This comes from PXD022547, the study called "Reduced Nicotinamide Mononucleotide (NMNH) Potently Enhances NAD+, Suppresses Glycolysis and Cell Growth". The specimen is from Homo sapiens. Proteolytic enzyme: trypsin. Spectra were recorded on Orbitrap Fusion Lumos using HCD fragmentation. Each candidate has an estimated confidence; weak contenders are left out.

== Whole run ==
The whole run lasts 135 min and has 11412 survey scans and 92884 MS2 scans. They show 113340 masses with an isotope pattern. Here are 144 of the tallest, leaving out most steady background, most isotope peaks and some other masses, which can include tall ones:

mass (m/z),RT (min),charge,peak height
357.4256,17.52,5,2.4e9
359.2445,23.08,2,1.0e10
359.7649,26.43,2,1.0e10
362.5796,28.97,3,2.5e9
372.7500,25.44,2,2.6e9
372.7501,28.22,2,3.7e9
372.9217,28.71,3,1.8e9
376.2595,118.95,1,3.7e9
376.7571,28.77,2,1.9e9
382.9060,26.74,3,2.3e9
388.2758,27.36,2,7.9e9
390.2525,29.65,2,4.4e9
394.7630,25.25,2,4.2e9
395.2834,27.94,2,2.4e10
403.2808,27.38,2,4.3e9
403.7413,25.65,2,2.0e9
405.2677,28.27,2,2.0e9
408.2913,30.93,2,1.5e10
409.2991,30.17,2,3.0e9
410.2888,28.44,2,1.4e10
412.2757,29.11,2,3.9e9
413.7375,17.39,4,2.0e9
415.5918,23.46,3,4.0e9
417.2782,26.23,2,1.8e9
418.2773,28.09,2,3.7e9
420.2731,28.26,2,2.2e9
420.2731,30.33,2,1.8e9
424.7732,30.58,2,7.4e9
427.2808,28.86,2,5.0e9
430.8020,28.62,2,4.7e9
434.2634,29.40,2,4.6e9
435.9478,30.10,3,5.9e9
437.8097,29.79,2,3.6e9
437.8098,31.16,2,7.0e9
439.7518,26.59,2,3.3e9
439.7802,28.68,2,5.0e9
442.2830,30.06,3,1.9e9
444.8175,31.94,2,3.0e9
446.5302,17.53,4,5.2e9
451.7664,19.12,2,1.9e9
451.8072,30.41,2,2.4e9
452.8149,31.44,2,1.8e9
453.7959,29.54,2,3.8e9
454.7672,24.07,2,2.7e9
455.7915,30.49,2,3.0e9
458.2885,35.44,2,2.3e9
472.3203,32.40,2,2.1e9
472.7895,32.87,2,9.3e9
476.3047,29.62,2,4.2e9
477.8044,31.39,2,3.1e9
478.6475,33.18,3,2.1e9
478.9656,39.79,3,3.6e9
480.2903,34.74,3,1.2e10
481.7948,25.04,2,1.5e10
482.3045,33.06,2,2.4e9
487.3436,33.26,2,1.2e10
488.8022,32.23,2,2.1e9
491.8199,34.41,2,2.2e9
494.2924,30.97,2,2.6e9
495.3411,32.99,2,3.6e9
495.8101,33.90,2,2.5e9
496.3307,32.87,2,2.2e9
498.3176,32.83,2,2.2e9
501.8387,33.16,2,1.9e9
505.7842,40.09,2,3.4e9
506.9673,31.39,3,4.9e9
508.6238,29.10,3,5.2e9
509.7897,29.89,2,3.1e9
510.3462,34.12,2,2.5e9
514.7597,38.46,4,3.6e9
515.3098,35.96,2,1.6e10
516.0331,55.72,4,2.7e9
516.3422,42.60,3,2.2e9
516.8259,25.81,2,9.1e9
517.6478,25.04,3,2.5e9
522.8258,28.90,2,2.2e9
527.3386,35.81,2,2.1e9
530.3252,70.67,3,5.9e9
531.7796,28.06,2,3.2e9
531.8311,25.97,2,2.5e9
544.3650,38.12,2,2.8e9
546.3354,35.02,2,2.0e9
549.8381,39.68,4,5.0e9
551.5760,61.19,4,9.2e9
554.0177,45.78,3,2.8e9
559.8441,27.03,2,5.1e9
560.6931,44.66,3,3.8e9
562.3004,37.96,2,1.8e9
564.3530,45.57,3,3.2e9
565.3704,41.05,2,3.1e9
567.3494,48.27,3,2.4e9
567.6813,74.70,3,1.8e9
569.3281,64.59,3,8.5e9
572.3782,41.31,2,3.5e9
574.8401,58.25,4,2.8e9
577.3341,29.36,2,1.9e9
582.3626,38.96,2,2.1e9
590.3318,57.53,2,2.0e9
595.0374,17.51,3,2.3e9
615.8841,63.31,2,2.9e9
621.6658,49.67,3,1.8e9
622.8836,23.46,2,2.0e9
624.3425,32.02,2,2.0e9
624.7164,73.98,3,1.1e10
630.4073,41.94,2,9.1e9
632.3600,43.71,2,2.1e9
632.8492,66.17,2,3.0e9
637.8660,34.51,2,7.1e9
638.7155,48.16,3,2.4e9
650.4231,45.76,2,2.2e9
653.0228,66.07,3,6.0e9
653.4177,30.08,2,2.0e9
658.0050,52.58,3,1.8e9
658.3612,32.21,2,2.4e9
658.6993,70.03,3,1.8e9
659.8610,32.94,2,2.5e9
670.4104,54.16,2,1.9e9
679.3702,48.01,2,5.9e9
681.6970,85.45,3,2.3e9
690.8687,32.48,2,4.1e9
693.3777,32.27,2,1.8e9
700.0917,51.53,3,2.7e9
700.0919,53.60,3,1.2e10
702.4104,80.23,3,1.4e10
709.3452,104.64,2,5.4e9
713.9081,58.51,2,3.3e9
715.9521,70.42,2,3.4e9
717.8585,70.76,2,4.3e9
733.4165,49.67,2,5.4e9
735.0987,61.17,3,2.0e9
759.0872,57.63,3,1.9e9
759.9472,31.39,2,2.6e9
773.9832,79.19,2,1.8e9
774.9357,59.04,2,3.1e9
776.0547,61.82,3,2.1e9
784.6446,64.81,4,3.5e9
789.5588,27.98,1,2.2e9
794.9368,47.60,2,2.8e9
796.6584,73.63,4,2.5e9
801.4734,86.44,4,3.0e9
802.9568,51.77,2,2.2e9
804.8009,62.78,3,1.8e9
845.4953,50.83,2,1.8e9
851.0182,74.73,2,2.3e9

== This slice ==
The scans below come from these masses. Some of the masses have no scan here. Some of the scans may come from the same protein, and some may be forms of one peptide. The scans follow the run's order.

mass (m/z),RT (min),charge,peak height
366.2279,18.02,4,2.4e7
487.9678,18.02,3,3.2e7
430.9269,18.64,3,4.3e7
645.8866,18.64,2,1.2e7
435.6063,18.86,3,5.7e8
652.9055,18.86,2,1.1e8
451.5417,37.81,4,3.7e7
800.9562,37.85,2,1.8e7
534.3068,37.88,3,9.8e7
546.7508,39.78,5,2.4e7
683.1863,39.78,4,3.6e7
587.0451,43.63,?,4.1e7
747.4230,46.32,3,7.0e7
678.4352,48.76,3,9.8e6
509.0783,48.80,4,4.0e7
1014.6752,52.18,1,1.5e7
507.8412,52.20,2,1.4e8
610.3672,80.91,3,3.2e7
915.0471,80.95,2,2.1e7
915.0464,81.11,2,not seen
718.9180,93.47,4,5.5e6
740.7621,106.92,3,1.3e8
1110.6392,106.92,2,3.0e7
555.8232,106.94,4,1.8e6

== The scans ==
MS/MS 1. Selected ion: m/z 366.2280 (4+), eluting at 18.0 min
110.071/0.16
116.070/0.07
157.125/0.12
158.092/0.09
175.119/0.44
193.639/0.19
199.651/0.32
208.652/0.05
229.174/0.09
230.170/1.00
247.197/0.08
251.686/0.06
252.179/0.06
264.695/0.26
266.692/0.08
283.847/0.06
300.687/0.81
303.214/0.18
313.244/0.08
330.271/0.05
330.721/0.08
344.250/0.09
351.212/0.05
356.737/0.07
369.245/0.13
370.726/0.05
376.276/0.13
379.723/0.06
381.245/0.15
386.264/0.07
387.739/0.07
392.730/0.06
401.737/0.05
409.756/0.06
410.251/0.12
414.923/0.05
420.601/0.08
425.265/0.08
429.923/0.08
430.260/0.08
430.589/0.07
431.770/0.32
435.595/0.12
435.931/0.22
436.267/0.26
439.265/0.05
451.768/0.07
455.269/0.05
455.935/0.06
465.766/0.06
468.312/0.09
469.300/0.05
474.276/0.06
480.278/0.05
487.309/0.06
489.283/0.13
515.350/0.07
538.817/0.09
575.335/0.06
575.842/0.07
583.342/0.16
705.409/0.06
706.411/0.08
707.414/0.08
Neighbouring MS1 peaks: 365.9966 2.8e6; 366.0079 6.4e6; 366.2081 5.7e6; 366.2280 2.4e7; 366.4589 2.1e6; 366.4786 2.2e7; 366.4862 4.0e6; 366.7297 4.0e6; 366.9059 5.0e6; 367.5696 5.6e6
Suggested sequence: (tmt)-RVN(deam)TTQK(tmt)R - almost certain, 99%
From: Large ribosomal subunit protein uL4 (RPL4, P36578)
Peak labels:
175.119  y1
266.692  y2²⁺
330.721  y3²⁺
381.245  y4²⁺
431.770  y5²⁺
489.283  y6²⁺
538.817  y7²⁺
193.639  b1²⁺
300.687  b3²⁺
351.212  b4²⁺
401.737  b5²⁺
465.766  b6²⁺
158.092  y1-NH3
515.350  y2-NH3
480.278  y6-H2O²⁺
468.312  b2-NH3
583.342  b3-NH3
392.730  b5-H2O²⁺
230.170  cleaved tag

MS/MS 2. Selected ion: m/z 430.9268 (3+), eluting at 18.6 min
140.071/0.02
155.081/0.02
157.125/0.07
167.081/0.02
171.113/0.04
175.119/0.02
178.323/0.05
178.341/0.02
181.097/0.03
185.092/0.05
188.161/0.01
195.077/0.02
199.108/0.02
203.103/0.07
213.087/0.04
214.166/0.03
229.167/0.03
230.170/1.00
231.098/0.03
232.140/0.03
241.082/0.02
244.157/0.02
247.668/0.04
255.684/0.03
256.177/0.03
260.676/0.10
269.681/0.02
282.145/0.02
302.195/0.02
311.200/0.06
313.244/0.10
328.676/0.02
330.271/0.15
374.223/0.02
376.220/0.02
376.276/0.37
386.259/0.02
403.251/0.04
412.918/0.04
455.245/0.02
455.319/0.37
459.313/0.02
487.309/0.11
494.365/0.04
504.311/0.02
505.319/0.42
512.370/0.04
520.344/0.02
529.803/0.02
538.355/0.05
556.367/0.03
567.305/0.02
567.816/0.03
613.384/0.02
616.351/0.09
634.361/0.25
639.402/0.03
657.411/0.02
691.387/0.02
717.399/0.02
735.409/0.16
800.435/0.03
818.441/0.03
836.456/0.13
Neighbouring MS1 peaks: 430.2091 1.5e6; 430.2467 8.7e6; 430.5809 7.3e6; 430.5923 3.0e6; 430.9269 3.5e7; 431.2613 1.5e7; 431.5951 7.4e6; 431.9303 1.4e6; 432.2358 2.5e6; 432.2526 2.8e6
Suggested sequence: K(tmt)PTTEEK(tmt) - highly likely, 85%
From: Large ribosomal subunit protein uL4 (RPL4, P36578)
Peak labels:
376.276  y1
505.319  y2
634.361  y3
735.409  y4
836.456  y5
455.319  b2
556.367  b3
657.411  b4
487.309  y2-H2O
244.157  y2-H2O²⁺
616.351  y3-H2O
717.399  y4-H2O
818.441  y5-H2O
538.355  b3-H2O
269.681  b3-H2O²⁺
639.402  b4-H2O
330.271  a1
171.113  internal PT-CO
181.097  internal PT-H2O
185.092  internal TT-H2O
199.108  internal PT
203.103  internal TT
213.087  internal TE-H2O
231.098  internal TE
230.170  cleaved tag

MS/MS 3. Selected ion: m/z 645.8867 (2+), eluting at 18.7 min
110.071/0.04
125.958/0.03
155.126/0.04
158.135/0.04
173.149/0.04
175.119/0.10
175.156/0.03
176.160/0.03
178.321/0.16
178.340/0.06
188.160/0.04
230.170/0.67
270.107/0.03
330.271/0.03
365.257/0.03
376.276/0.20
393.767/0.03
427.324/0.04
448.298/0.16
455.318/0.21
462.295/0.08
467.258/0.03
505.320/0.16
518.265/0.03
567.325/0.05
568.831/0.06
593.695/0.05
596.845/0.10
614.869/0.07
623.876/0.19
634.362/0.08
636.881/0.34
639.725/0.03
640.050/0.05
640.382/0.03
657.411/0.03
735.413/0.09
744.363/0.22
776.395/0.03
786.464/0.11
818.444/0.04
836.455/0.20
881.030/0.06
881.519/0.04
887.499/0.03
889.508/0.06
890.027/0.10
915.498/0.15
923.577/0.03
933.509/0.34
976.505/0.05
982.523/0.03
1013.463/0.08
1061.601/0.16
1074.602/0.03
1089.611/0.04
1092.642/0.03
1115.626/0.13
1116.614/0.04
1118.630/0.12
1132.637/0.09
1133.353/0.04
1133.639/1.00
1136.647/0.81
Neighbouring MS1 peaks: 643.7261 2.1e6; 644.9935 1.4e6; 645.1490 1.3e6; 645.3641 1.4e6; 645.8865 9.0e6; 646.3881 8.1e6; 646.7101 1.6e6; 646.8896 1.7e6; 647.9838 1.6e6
Same neutral mass as scan 2, at another charge and at about the same time. The peaks in common include scan 2's b2, b4, y1, y2, y3, y4 and y5.
Suggested sequence: K(tmt)PTTEEK(tmt) - highly likely, 85%
From: Large ribosomal subunit protein uL4 (RPL4, P36578)
Peak labels:
376.276  y1
505.320  y2
634.362  y3
735.413  y4
836.455  y5
933.509  y6
467.258  y6²⁺
455.318  b2
657.411  b4
786.464  b5
915.498  b6
818.444  y5-H2O
640.382  b4-NH3
330.271  a1
427.324  a2
887.499  a6
636.881  prec-H2O²⁺
230.170  cleaved tag

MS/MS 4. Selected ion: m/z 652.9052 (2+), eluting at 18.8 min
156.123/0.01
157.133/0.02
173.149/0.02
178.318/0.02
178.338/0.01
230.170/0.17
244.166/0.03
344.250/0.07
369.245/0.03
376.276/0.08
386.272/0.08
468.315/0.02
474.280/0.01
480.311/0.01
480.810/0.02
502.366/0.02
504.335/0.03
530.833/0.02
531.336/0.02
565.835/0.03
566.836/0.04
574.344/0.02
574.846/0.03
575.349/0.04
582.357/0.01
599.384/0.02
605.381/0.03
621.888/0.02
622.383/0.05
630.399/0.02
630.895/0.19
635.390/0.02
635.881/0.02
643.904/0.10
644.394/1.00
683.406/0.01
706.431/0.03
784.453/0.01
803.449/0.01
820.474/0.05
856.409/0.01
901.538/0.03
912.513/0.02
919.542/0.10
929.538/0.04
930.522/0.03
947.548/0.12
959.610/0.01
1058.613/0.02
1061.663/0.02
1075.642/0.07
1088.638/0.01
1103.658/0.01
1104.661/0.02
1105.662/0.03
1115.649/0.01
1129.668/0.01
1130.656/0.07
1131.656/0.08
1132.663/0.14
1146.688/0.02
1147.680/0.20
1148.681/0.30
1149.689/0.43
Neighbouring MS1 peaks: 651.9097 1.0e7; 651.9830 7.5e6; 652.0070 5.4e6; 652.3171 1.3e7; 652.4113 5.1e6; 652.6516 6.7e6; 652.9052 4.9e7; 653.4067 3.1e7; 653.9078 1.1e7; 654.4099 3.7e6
Suggested sequence: (tmt)-RVNTTQK(tmt) - almost certain, 99%
From: Large ribosomal subunit protein uL4 (RPL4, P36578)
Peak labels:
376.276  y1
504.335  y2
605.381  y3
706.431  y4
820.474  y5
919.542  y6
386.272  b1
599.384  b3
929.538  b6
803.449  y5-NH3
901.538  y6-H2O
468.315  b2-NH3
582.357  b3-NH3
683.406  b4-NH3
784.453  b5-NH3
912.513  b6-NH3
643.904  prec-H2O²⁺
644.394  prec-NH3²⁺
230.170  cleaved tag

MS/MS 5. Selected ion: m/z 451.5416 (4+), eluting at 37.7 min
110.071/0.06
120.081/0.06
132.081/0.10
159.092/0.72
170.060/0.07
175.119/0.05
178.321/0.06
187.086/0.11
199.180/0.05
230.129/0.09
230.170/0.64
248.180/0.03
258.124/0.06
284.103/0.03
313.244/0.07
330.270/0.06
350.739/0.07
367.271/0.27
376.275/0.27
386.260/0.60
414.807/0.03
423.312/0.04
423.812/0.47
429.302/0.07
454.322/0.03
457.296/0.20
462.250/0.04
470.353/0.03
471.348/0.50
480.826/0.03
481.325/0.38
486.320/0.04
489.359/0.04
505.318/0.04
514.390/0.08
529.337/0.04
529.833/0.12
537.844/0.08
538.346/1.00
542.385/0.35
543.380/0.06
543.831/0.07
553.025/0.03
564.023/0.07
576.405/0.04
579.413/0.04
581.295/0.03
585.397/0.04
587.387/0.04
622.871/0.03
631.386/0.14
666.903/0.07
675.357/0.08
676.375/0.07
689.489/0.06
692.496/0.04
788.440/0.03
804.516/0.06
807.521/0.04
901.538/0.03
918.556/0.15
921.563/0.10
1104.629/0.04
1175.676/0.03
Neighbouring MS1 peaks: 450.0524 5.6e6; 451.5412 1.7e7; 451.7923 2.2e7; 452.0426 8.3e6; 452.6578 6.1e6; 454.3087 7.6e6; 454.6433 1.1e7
Suggested sequence: LK(tmt)AWNDIK(tmt)K(tmt) - almost certain, 99%
From: Large ribosomal subunit protein uL4 (RPL4, P36578)
Peak labels:
376.275  y1
367.271  y2²⁺
423.812  y3²⁺
481.325  y4²⁺
538.346  y5²⁺
631.386  y6²⁺
666.903  y7²⁺
564.023  y8³⁺
471.348  b2
542.385  b3
529.337  y5-H2O²⁺
529.833  y5-NH3²⁺
622.871  y6-NH3²⁺
454.322  b2-NH3
514.390  a3
230.129  internal AW-CO
258.124  internal AW
429.302  internal K(tmt)A
159.092  imm. W
230.170  cleaved tag

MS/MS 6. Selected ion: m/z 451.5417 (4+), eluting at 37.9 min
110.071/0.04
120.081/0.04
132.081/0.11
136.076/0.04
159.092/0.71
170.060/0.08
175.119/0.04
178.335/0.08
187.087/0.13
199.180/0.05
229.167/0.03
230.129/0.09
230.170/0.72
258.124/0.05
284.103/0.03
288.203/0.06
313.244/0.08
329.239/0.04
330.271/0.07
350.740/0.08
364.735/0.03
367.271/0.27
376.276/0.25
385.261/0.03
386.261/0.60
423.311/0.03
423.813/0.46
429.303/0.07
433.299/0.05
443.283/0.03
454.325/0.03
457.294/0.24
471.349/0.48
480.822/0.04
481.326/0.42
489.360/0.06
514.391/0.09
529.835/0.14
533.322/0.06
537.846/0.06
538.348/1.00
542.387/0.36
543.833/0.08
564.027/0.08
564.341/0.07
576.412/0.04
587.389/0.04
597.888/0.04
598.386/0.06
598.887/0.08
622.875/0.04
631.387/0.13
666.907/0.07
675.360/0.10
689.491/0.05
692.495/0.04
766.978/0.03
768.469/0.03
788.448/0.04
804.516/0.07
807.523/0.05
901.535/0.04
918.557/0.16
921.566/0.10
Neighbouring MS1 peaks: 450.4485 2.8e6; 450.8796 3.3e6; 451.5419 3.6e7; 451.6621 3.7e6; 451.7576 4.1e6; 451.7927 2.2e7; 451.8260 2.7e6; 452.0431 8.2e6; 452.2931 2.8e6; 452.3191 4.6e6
Same precursor as scan 5 and at about the same time. Shared peaks include scan 5's y1, y2²⁺, y3²⁺, y4²⁺, y5²⁺, y6²⁺, y7²⁺ and y8³⁺.
Suggested sequence: LK(tmt)AWNDIK(tmt)K(tmt) - almost certain, 99%
From: Large ribosomal subunit protein uL4 (RPL4, P36578)
Peak labels:
376.276  y1
367.271  y2²⁺
423.813  y3²⁺
481.326  y4²⁺
538.348  y5²⁺
631.387  y6²⁺
666.907  y7²⁺
564.027  y8³⁺
471.349  b2
542.387  b3
364.735  b4²⁺
529.835  y5-NH3²⁺
622.875  y6-NH3²⁺
454.325  b2-NH3
514.391  a3
230.129  internal AW-CO
258.124  internal AW
429.303  internal K(tmt)A
159.092  imm. W
230.170  cleaved tag

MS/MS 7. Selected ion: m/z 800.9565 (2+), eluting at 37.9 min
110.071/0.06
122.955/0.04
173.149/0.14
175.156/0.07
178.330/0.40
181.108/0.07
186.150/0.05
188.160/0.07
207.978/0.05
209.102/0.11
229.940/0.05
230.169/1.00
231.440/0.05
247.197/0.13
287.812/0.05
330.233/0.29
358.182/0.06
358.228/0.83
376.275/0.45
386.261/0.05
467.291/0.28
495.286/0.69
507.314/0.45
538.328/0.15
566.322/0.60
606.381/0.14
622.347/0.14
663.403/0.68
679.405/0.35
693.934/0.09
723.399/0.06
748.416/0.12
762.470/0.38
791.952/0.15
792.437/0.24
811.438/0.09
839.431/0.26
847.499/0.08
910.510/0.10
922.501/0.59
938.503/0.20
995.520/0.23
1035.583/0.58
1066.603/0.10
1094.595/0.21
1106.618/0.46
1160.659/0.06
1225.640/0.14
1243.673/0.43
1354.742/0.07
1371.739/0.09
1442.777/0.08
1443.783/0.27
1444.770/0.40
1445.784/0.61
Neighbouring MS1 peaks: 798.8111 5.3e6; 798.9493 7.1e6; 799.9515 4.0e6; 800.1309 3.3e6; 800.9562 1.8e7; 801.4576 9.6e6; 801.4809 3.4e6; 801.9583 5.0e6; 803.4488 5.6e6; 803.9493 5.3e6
Suggested sequence: (tmt)-QHALC(cam)VGVMK(tmt) - almost certain, 99%
From: Malignant T-cell-amplified sequence 1 (MCTS1, Q9ULC4) (or a close relative)
Peak labels:
376.275  y1
507.314  y2
606.381  y3
663.403  y4
762.470  y5
922.501  y6
1035.583  y7
1106.618  y8
1243.673  y9
622.347  y9²⁺
358.228  b1
495.286  b2
566.322  b3
679.405  b4
839.431  b5
938.503  b6
995.520  b7
1094.595  b8
1225.640  b9
330.233  a1
467.291  a2
538.328  a3
811.438  a5
910.510  a6
1066.603  a8
791.952  prec-H2O²⁺
792.437  prec-NH3²⁺
181.108  internal HA-CO
209.102  internal HA
110.071  imm. H
230.169  cleaved tag

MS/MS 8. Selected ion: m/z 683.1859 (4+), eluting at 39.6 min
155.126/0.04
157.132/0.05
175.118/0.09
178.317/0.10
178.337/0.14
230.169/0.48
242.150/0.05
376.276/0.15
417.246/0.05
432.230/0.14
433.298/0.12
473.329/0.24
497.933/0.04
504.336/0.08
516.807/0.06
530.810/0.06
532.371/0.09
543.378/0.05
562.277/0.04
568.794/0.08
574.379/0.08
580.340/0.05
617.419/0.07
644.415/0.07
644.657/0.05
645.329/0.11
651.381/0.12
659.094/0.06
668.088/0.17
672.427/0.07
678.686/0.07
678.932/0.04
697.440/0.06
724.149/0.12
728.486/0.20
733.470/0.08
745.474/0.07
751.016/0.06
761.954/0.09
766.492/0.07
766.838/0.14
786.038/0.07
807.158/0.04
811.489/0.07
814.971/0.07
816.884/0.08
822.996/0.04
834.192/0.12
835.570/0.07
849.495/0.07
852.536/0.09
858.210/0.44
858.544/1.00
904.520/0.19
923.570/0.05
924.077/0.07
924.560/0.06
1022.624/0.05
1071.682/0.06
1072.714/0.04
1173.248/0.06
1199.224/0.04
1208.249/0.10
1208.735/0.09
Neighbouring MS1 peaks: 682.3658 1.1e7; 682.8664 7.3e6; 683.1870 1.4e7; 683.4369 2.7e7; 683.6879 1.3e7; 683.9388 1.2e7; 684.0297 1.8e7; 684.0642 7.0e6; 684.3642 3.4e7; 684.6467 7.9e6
Suggested sequence: (tmt)-SDEK(tmt)AAVAGK(tmt)K(tmt)PVVGK(tmt) - almost certain, 99%
From: Large ribosomal subunit protein uL4 (RPL4, P36578)
Peak labels:
376.276  y1
433.298  y2
532.371  y3
728.486  y5
543.378  y6²⁺
786.038  y9²⁺
835.570  y10²⁺
766.838  y14³⁺
432.230  b2
530.810  b6²⁺
580.340  b7²⁺
822.996  b10²⁺
668.088  b11³⁺
733.470  b13³⁺
766.492  b14³⁺
678.686  prec-H2O⁴⁺
678.932  prec-NH3⁴⁺
242.150  internal AAV
230.169  cleaved tag

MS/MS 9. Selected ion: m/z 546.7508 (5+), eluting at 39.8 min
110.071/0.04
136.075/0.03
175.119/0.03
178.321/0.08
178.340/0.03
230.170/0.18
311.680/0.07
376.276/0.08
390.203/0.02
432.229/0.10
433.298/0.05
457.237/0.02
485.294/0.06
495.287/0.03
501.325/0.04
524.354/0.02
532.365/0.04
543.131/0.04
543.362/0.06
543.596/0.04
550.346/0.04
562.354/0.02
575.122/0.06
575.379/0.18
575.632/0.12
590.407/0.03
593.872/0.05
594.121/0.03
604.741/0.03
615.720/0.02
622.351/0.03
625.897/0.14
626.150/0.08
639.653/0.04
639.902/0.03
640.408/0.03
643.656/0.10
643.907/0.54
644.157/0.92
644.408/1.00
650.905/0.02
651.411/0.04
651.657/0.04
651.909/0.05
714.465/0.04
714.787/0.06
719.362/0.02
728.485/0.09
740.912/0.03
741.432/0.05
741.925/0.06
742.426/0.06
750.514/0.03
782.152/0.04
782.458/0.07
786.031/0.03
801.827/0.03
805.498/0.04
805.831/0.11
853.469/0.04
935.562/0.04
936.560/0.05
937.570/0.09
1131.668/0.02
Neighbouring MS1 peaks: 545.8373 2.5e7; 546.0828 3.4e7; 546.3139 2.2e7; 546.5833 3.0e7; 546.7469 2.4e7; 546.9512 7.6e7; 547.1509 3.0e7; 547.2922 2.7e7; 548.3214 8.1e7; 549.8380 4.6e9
Same neutral mass as scan 8, in a different charge state and at about the same time. The peaks in common include that scan's b2, y1, y2, y3, y5 and y9²⁺.
Suggested sequence: (tmt)-SDEK(tmt)AAVAGK(tmt)K(tmt)PVVGK(tmt) - highly likely, 90%
From: Large ribosomal subunit protein uL4 (RPL4, P36578)
Peak labels:
376.276  y1
433.298  y2
532.365  y3
728.485  y5
750.514  y8²⁺
786.031  y9²⁺
524.354  y9³⁺
604.741  y12³⁺
432.229  b2
495.287  b5²⁺
230.170  cleaved tag

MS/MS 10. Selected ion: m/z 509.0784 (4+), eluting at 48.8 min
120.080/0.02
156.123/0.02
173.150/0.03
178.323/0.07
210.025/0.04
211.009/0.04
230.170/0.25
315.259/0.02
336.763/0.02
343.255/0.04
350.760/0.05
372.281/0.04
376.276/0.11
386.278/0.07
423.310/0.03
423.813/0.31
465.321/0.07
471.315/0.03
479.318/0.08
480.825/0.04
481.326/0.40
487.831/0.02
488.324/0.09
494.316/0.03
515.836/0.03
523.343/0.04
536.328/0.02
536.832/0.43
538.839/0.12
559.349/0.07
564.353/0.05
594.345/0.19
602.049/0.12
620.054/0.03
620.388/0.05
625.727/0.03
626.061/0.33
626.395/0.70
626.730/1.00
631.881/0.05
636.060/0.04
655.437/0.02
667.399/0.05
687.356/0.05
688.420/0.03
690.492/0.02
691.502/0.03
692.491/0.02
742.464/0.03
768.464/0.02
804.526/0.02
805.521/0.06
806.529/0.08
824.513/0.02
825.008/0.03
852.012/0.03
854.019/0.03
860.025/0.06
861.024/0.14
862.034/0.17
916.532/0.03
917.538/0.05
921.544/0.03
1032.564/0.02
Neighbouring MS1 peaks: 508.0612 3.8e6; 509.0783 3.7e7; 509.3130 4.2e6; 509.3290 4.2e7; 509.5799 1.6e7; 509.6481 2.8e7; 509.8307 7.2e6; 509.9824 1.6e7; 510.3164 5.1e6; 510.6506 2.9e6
Compared with scan 6, this peptide measures about 230.15 Da heavier. The peaks in common include scan 6's y1, y3²⁺ and y4²⁺.
Suggested sequence: (tmt)-LK(tmt)AWN(deam)DIK(tmt)K(tmt) - almost certain, 99%
From: Large ribosomal subunit protein uL4 (RPL4, P36578)
Peak labels:
376.276  y1
423.813  y3²⁺
481.326  y4²⁺
538.839  y5²⁺
631.881  y6²⁺
667.399  y7²⁺
564.353  y8³⁺
343.255  b1
350.760  b2²⁺
386.278  b3²⁺
479.318  b4²⁺
536.832  b5²⁺
594.345  b6²⁺
315.259  a1
230.170  cleaved tag

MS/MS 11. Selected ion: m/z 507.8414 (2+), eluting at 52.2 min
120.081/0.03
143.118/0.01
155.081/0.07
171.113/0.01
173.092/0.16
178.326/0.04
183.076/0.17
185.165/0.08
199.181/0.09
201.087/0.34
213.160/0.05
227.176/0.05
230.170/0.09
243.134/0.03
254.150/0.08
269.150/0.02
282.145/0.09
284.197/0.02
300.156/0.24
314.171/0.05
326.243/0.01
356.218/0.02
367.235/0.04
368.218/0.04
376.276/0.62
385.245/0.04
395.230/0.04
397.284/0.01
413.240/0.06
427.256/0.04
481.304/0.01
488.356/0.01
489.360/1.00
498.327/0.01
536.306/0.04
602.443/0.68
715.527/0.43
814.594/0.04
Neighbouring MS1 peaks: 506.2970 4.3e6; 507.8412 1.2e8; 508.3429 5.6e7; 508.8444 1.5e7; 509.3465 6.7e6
Suggested sequence: EAVLLLK(tmt) - almost certain, 98%
From: Large ribosomal subunit protein uL4 (RPL4, P36578)
Peak labels:
376.276  y1
489.360  y2
602.443  y3
715.527  y4
814.594  y5
201.087  b2
300.156  b3
413.240  b4
183.076  b2-H2O
282.145  b3-H2O
395.230  b4-H2O
173.092  a2
385.245  a4
143.118  internal AV-CO
171.113  internal AV
185.165  internal VL-CO
199.181  internal LL-CO
213.160  internal VL
227.176  internal LL
284.197  internal AVL
326.243  internal VLL
397.284  internal AVLL
230.170  cleaved tag

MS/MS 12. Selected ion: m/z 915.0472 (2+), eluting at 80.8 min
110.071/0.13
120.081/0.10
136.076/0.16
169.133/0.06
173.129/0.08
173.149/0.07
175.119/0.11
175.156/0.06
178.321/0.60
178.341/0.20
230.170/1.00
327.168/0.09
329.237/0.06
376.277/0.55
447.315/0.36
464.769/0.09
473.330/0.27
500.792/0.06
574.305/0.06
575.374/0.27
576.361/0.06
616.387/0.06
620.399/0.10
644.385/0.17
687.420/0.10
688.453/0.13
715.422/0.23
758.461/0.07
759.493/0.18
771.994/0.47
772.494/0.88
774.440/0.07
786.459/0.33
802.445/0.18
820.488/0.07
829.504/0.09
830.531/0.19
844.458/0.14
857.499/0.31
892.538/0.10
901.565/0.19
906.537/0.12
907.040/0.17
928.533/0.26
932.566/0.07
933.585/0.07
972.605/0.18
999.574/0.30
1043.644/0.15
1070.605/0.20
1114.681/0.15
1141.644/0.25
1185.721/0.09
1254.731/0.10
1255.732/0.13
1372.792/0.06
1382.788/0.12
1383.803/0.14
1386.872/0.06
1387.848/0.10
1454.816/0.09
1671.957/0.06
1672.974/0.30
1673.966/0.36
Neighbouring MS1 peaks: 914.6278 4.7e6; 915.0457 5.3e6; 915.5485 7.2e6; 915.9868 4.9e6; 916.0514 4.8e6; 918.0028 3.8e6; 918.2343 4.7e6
Suggested sequence: (tmt)-VDK(lac)AAAAAAALQAK(tmt) - more likely than not, 75%
From: Large ribosomal subunit protein uL4 (RPL4, P36578), if the peptide is right
Peak labels:
376.277  y1
447.315  y2
575.374  y3
688.453  y4
759.493  y5
830.531  y6
901.565  y7
972.605  y8
1043.644  y9
1114.681  y10
1185.721  y11
329.237  b1
644.385  b3
715.422  b4
786.459  b5
857.499  b6
928.533  b7
464.769  b7²⁺
999.574  b8
1070.605  b9
1141.644  b10
1254.731  b11
1382.788  b12
616.387  a3
758.461  a5
829.504  a6
906.537  prec-NH3²⁺
230.170  cleaved tag
907.040  prec-NH3²⁺ 13C
1255.732  b11 13C
1383.803  b12 13C

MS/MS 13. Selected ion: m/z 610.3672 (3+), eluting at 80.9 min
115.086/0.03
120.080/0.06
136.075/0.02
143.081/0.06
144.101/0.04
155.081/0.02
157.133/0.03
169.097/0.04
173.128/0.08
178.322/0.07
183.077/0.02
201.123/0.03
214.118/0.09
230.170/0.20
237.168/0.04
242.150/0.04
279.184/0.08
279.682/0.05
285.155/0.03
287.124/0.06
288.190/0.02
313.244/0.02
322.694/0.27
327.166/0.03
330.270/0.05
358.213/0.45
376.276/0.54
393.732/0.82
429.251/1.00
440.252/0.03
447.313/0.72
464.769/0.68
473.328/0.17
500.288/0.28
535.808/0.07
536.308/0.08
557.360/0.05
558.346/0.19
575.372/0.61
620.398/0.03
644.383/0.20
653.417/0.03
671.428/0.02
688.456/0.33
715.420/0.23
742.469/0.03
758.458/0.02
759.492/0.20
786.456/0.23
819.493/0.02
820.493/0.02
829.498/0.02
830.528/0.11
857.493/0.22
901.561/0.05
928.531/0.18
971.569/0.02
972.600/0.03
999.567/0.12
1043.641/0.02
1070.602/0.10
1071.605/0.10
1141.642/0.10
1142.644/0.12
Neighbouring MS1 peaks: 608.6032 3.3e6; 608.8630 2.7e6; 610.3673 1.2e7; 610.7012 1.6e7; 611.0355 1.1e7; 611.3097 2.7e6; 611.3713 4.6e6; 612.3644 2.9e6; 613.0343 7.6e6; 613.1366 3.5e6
Suggested sequence: (tmt)-VDK(lac)AAAAAAALQAK(tmt) - more likely than not, 70%
From: Large ribosomal subunit protein uL4 (RPL4, P36578), if the peptide is right
Peak labels:
376.276  y1
447.313  y2
575.372  y3
288.190  y3²⁺
688.456  y4
759.492  y5
830.528  y6
901.561  y7
972.600  y8
1043.641  y9
644.383  b3
322.694  b3²⁺
715.420  b4
358.213  b4²⁺
786.456  b5
393.732  b5²⁺
857.493  b6
429.251  b6²⁺
928.531  b7
464.769  b7²⁺
999.567  b8
500.288  b8²⁺
1070.602  b9
535.808  b9²⁺
1141.642  b10
557.360  y3-H2O
558.346  y3-NH3
671.428  y4-NH3
742.469  y5-NH3
758.458  a5
829.498  a6
971.569  a8
115.086  internal AA-CO
143.081  internal AA
214.118  internal AAA
242.150  internal LQ
285.155  internal AAAA
230.170  cleaved tag
536.308  b9²⁺ 13C
1071.605  b9 13C
1142.644  b10 13C

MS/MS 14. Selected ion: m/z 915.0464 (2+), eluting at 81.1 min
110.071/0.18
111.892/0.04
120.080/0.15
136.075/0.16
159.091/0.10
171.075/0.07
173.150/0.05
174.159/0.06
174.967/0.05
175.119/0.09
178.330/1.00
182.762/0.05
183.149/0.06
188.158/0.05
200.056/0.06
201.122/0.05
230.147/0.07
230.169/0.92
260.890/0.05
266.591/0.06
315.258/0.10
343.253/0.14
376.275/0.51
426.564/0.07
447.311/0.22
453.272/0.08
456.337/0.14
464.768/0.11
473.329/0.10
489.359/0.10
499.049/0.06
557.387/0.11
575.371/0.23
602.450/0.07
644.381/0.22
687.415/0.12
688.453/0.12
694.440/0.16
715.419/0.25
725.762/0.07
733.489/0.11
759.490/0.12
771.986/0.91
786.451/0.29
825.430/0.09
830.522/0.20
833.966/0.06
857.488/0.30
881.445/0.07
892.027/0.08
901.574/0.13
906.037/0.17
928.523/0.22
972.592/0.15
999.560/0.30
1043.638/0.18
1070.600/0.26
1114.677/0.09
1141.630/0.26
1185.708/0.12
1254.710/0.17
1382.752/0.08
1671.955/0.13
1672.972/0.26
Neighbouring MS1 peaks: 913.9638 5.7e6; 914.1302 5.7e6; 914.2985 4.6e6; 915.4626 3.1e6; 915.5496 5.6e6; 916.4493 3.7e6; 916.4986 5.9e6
Suggested sequence: (tmt)-VDK(lac)AAAAAAALQAK(tmt) - more likely than not, 75%
From: Large ribosomal subunit protein uL4 (RPL4, P36578), if the peptide is right
Peak labels:
376.275  y1
447.311  y2
575.371  y3
688.453  y4
759.490  y5
830.522  y6
901.574  y7
972.592  y8
1043.638  y9
1114.677  y10
1185.708  y11
644.381  b3
715.419  b4
786.451  b5
857.488  b6
928.523  b7
464.768  b7²⁺
999.560  b8
1070.600  b9
1141.630  b10
1254.710  b11
906.037  prec-H2O²⁺
230.169  cleaved tag

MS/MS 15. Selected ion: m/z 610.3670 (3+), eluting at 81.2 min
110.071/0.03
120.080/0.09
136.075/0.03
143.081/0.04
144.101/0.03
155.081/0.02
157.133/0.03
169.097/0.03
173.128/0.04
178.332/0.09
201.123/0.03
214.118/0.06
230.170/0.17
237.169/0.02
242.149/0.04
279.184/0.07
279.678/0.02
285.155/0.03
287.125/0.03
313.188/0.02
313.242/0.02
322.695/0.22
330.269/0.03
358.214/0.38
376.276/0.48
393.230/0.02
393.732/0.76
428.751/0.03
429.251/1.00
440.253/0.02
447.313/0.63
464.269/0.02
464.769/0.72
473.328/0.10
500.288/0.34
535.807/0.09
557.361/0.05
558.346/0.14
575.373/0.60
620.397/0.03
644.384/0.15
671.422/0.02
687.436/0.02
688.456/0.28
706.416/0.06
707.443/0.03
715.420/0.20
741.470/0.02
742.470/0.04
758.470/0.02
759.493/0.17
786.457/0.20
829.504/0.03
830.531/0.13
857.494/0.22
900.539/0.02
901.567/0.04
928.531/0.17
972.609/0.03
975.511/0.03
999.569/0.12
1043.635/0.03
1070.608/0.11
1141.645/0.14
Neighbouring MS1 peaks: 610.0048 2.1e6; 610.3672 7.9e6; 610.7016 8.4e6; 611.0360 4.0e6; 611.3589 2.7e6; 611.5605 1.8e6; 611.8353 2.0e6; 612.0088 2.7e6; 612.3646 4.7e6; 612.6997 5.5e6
Suggested sequence: (tmt)-VDK(lac)AAAAAAALQAK(tmt) - more likely than not, 70%
From: Large ribosomal subunit protein uL4 (RPL4, P36578), if the peptide is right
Peak labels:
376.276  y1
447.313  y2
575.373  y3
688.456  y4
759.493  y5
830.531  y6
901.567  y7
972.609  y8
1043.635  y9
644.384  b3
322.695  b3²⁺
715.420  b4
358.214  b4²⁺
786.457  b5
393.732  b5²⁺
857.494  b6
429.251  b6²⁺
928.531  b7
464.769  b7²⁺
999.569  b8
500.288  b8²⁺
1070.608  b9
535.807  b9²⁺
1141.645  b10
557.361  y3-H2O
558.346  y3-NH3
279.678  y3-NH3²⁺
742.470  y5-NH3
829.504  a6
900.539  a7
143.081  internal AA
214.118  internal AAA
242.149  internal LQ
285.155  internal AAAA
313.188  internal ALQ
230.170  cleaved tag

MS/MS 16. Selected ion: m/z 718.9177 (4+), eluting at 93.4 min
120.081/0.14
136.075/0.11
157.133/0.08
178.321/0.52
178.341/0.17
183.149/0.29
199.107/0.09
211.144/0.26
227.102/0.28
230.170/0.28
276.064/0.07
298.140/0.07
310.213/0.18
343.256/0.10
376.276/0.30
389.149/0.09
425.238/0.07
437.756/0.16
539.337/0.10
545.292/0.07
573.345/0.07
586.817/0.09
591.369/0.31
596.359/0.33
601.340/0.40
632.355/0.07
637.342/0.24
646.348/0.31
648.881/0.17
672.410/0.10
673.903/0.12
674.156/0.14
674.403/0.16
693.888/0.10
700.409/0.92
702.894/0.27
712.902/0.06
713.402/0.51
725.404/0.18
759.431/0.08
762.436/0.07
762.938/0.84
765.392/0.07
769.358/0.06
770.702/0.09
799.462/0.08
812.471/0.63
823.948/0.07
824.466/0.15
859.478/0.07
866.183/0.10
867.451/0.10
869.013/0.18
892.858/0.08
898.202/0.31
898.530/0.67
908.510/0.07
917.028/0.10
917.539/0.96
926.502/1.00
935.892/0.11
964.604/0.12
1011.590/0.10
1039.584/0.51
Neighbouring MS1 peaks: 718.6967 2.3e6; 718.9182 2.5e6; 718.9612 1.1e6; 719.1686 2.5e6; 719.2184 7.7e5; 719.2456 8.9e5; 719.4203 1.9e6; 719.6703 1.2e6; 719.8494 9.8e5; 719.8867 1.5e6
Suggested sequence: (tmt)-IEEVPELPLVVEDK(tmt)VEGYK(tmt) - almost certain, 99%
From: Large ribosomal subunit protein uL4 (RPL4, P36578)
Peak labels:
376.276  y1
539.337  y2
596.359  y3
725.404  y4
824.466  y5
591.369  y6²⁺
648.881  y7²⁺
713.402  y8²⁺
762.938  y9²⁺
812.471  y10²⁺
869.013  y11²⁺
917.539  y12²⁺
343.256  b1
601.340  b3
700.409  b4
926.502  b6
1039.584  b7
573.345  a3
672.410  a4
1011.590  a7
183.149  internal LP-CO
199.107  internal PE-CO
211.144  internal LP
227.102  internal PE
310.213  internal PLV
136.075  imm. Y
230.170  cleaved tag

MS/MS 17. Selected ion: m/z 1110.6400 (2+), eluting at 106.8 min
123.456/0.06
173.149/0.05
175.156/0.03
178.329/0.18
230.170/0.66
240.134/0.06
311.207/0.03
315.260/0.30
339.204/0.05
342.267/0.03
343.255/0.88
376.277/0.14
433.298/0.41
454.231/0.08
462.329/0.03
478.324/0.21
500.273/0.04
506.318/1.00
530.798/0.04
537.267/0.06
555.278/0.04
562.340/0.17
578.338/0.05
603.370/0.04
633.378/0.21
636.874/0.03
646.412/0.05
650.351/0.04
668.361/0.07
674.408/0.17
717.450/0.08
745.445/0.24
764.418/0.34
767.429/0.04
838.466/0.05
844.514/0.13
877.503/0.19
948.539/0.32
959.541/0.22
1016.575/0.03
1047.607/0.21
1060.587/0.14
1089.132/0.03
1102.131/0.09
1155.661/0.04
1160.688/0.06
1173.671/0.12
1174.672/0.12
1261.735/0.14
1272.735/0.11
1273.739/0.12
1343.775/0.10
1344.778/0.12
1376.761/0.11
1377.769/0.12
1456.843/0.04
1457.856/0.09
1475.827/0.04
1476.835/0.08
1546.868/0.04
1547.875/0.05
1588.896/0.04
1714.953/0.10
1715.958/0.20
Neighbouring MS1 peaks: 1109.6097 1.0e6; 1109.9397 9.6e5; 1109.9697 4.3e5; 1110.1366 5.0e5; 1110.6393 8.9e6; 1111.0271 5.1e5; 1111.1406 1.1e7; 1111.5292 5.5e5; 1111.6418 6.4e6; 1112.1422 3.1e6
Suggested sequence: (tmt)-LYPAAVDTIVAIMAEGK(tmt) - almost certain, 99%
From: Malignant T-cell-amplified sequence 1 (MCTS1, Q9ULC4)
Peak labels:
376.277  y1
433.298  y2
562.340  y3
633.378  y4
764.418  y5
877.503  y6
948.539  y7
1047.607  y8
1160.688  y9
1261.735  y10
1376.761  y11
1475.827  y12
1546.868  y13
1714.953  y15
343.255  b1
506.318  b2
603.370  b3
674.408  b4
745.445  b5
844.514  b6
959.541  b7
1060.587  b8
1173.671  b9
1272.735  b10
1343.775  b11
1155.661  b9-H2O
315.260  a1
478.324  a2
646.412  a4
717.450  a5
1102.131  prec-NH3²⁺
240.134  internal PAA
339.204  internal PAAV
454.231  internal PAAVD
555.278  internal PAAVDT
230.170  cleaved tag
1174.672  b9 13C
1273.739  b10 13C
1344.778  b11 13C
1377.769  y11 13C
1547.875  y13 13C
1715.958  y15 13C

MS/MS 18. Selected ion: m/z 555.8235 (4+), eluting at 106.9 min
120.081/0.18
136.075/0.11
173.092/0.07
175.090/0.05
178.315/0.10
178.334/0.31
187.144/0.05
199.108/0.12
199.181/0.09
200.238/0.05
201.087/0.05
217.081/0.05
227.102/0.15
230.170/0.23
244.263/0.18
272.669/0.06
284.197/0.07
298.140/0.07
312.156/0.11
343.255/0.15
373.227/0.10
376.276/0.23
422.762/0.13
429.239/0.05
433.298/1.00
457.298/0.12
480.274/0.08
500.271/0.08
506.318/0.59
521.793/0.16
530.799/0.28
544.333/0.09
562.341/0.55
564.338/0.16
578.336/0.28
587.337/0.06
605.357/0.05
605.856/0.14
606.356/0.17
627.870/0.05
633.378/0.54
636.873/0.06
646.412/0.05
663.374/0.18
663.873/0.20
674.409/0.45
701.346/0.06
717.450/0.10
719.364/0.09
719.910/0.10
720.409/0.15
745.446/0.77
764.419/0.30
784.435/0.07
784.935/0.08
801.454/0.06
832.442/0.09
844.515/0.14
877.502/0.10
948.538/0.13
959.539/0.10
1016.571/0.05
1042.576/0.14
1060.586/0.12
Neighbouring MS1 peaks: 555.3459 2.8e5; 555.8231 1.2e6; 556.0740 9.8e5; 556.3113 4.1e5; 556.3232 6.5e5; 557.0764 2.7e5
The same neutral mass as scan 17, at another charge and at about the same time. The peaks in common include that scan's b8, y1, y2, y3, y4, y5, y6 and y7.
Suggested sequence: (tmt)-LYPAAVDTIVAIMAEGK(tmt) - almost certain, 99%
From: Malignant T-cell-amplified sequence 1 (MCTS1, Q9ULC4)
Peak labels:
376.276  y1
433.298  y2
562.341  y3
633.378  y4
764.419  y5
877.502  y6
948.538  y7
343.255  b1
506.318  b2
674.409  b4
745.446  b5
844.515  b6
959.539  b7
1060.586  b8
544.333  y3-H2O
272.669  y3-H2O²⁺
1042.576  b8-H2O
646.412  a4
717.450  a5
173.092  internal AE-CO
201.087  internal AE
217.081  internal DT
284.197  internal IVA
136.075  imm. Y
230.170  cleaved tag

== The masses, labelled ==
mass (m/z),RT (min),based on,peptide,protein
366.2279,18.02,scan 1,(tmt)-RVN(deam)TTQK(tmt)R,RPL4
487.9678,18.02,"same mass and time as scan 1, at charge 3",(tmt)-RVN(deam)TTQK(tmt)R,RPL4
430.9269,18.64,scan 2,K(tmt)PTTEEK(tmt),RPL4
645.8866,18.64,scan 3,K(tmt)PTTEEK(tmt),RPL4
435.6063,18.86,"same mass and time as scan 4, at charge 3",(tmt)-RVNTTQK(tmt),RPL4
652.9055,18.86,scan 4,(tmt)-RVNTTQK(tmt),RPL4
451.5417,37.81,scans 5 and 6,LK(tmt)AWNDIK(tmt)K(tmt),RPL4
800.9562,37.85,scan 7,(tmt)-QHALC(cam)VGVMK(tmt),MCTS1 (or a close relative)
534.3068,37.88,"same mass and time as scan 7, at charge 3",(tmt)-QHALC(cam)VGVMK(tmt),MCTS1 (or a close relative)
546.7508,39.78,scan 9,(tmt)-SDEK(tmt)AAVAGK(tmt)K(tmt)PVVGK(tmt),RPL4
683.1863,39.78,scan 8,(tmt)-SDEK(tmt)AAVAGK(tmt)K(tmt)PVVGK(tmt),RPL4
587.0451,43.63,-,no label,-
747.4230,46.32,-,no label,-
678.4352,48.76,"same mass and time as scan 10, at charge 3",(tmt)-LK(tmt)AWN(deam)DIK(tmt)K(tmt),RPL4
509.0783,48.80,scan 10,(tmt)-LK(tmt)AWN(deam)DIK(tmt)K(tmt),RPL4
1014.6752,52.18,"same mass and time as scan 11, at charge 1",EAVLLLK(tmt),RPL4
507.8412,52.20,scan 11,EAVLLLK(tmt),RPL4
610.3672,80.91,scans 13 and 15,(tmt)-VDK(lac)AAAAAAALQAK(tmt) (uncertain),"RPL4, if the peptide is right"
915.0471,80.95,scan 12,(tmt)-VDK(lac)AAAAAAALQAK(tmt) (uncertain),"RPL4, if the peptide is right"
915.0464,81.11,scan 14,(tmt)-VDK(lac)AAAAAAALQAK(tmt) (uncertain),"RPL4, if the peptide is right"
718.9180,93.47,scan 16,(tmt)-IEEVPELPLVVEDK(tmt)VEGYK(tmt),RPL4
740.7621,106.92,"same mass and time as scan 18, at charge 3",(tmt)-LYPAAVDTIVAIMAEGK(tmt),MCTS1
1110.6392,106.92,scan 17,(tmt)-LYPAAVDTIVAIMAEGK(tmt),MCTS1
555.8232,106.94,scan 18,(tmt)-LYPAAVDTIVAIMAEGK(tmt),MCTS1

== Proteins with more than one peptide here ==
- Scans 1, 2, 3, 4, 5, 6, 8, 9, 10, 11 and 16: 7 peptides of Large ribosomal subunit protein uL4 (RPL4, P36578). These scans cover residues 114-121, 144-162, 166-172, 174-182, 365-380 and 417-423 of its 427 residues. Scans 12, 13, 14 and 15 may belong here too.
- Scans 7, 17 and 18: 2 peptides of Malignant T-cell-amplified sequence 1 (MCTS1, Q9ULC4). These scans cover residues 123-149 of its 181 residues. 1 of the peptides could also come from a close relative.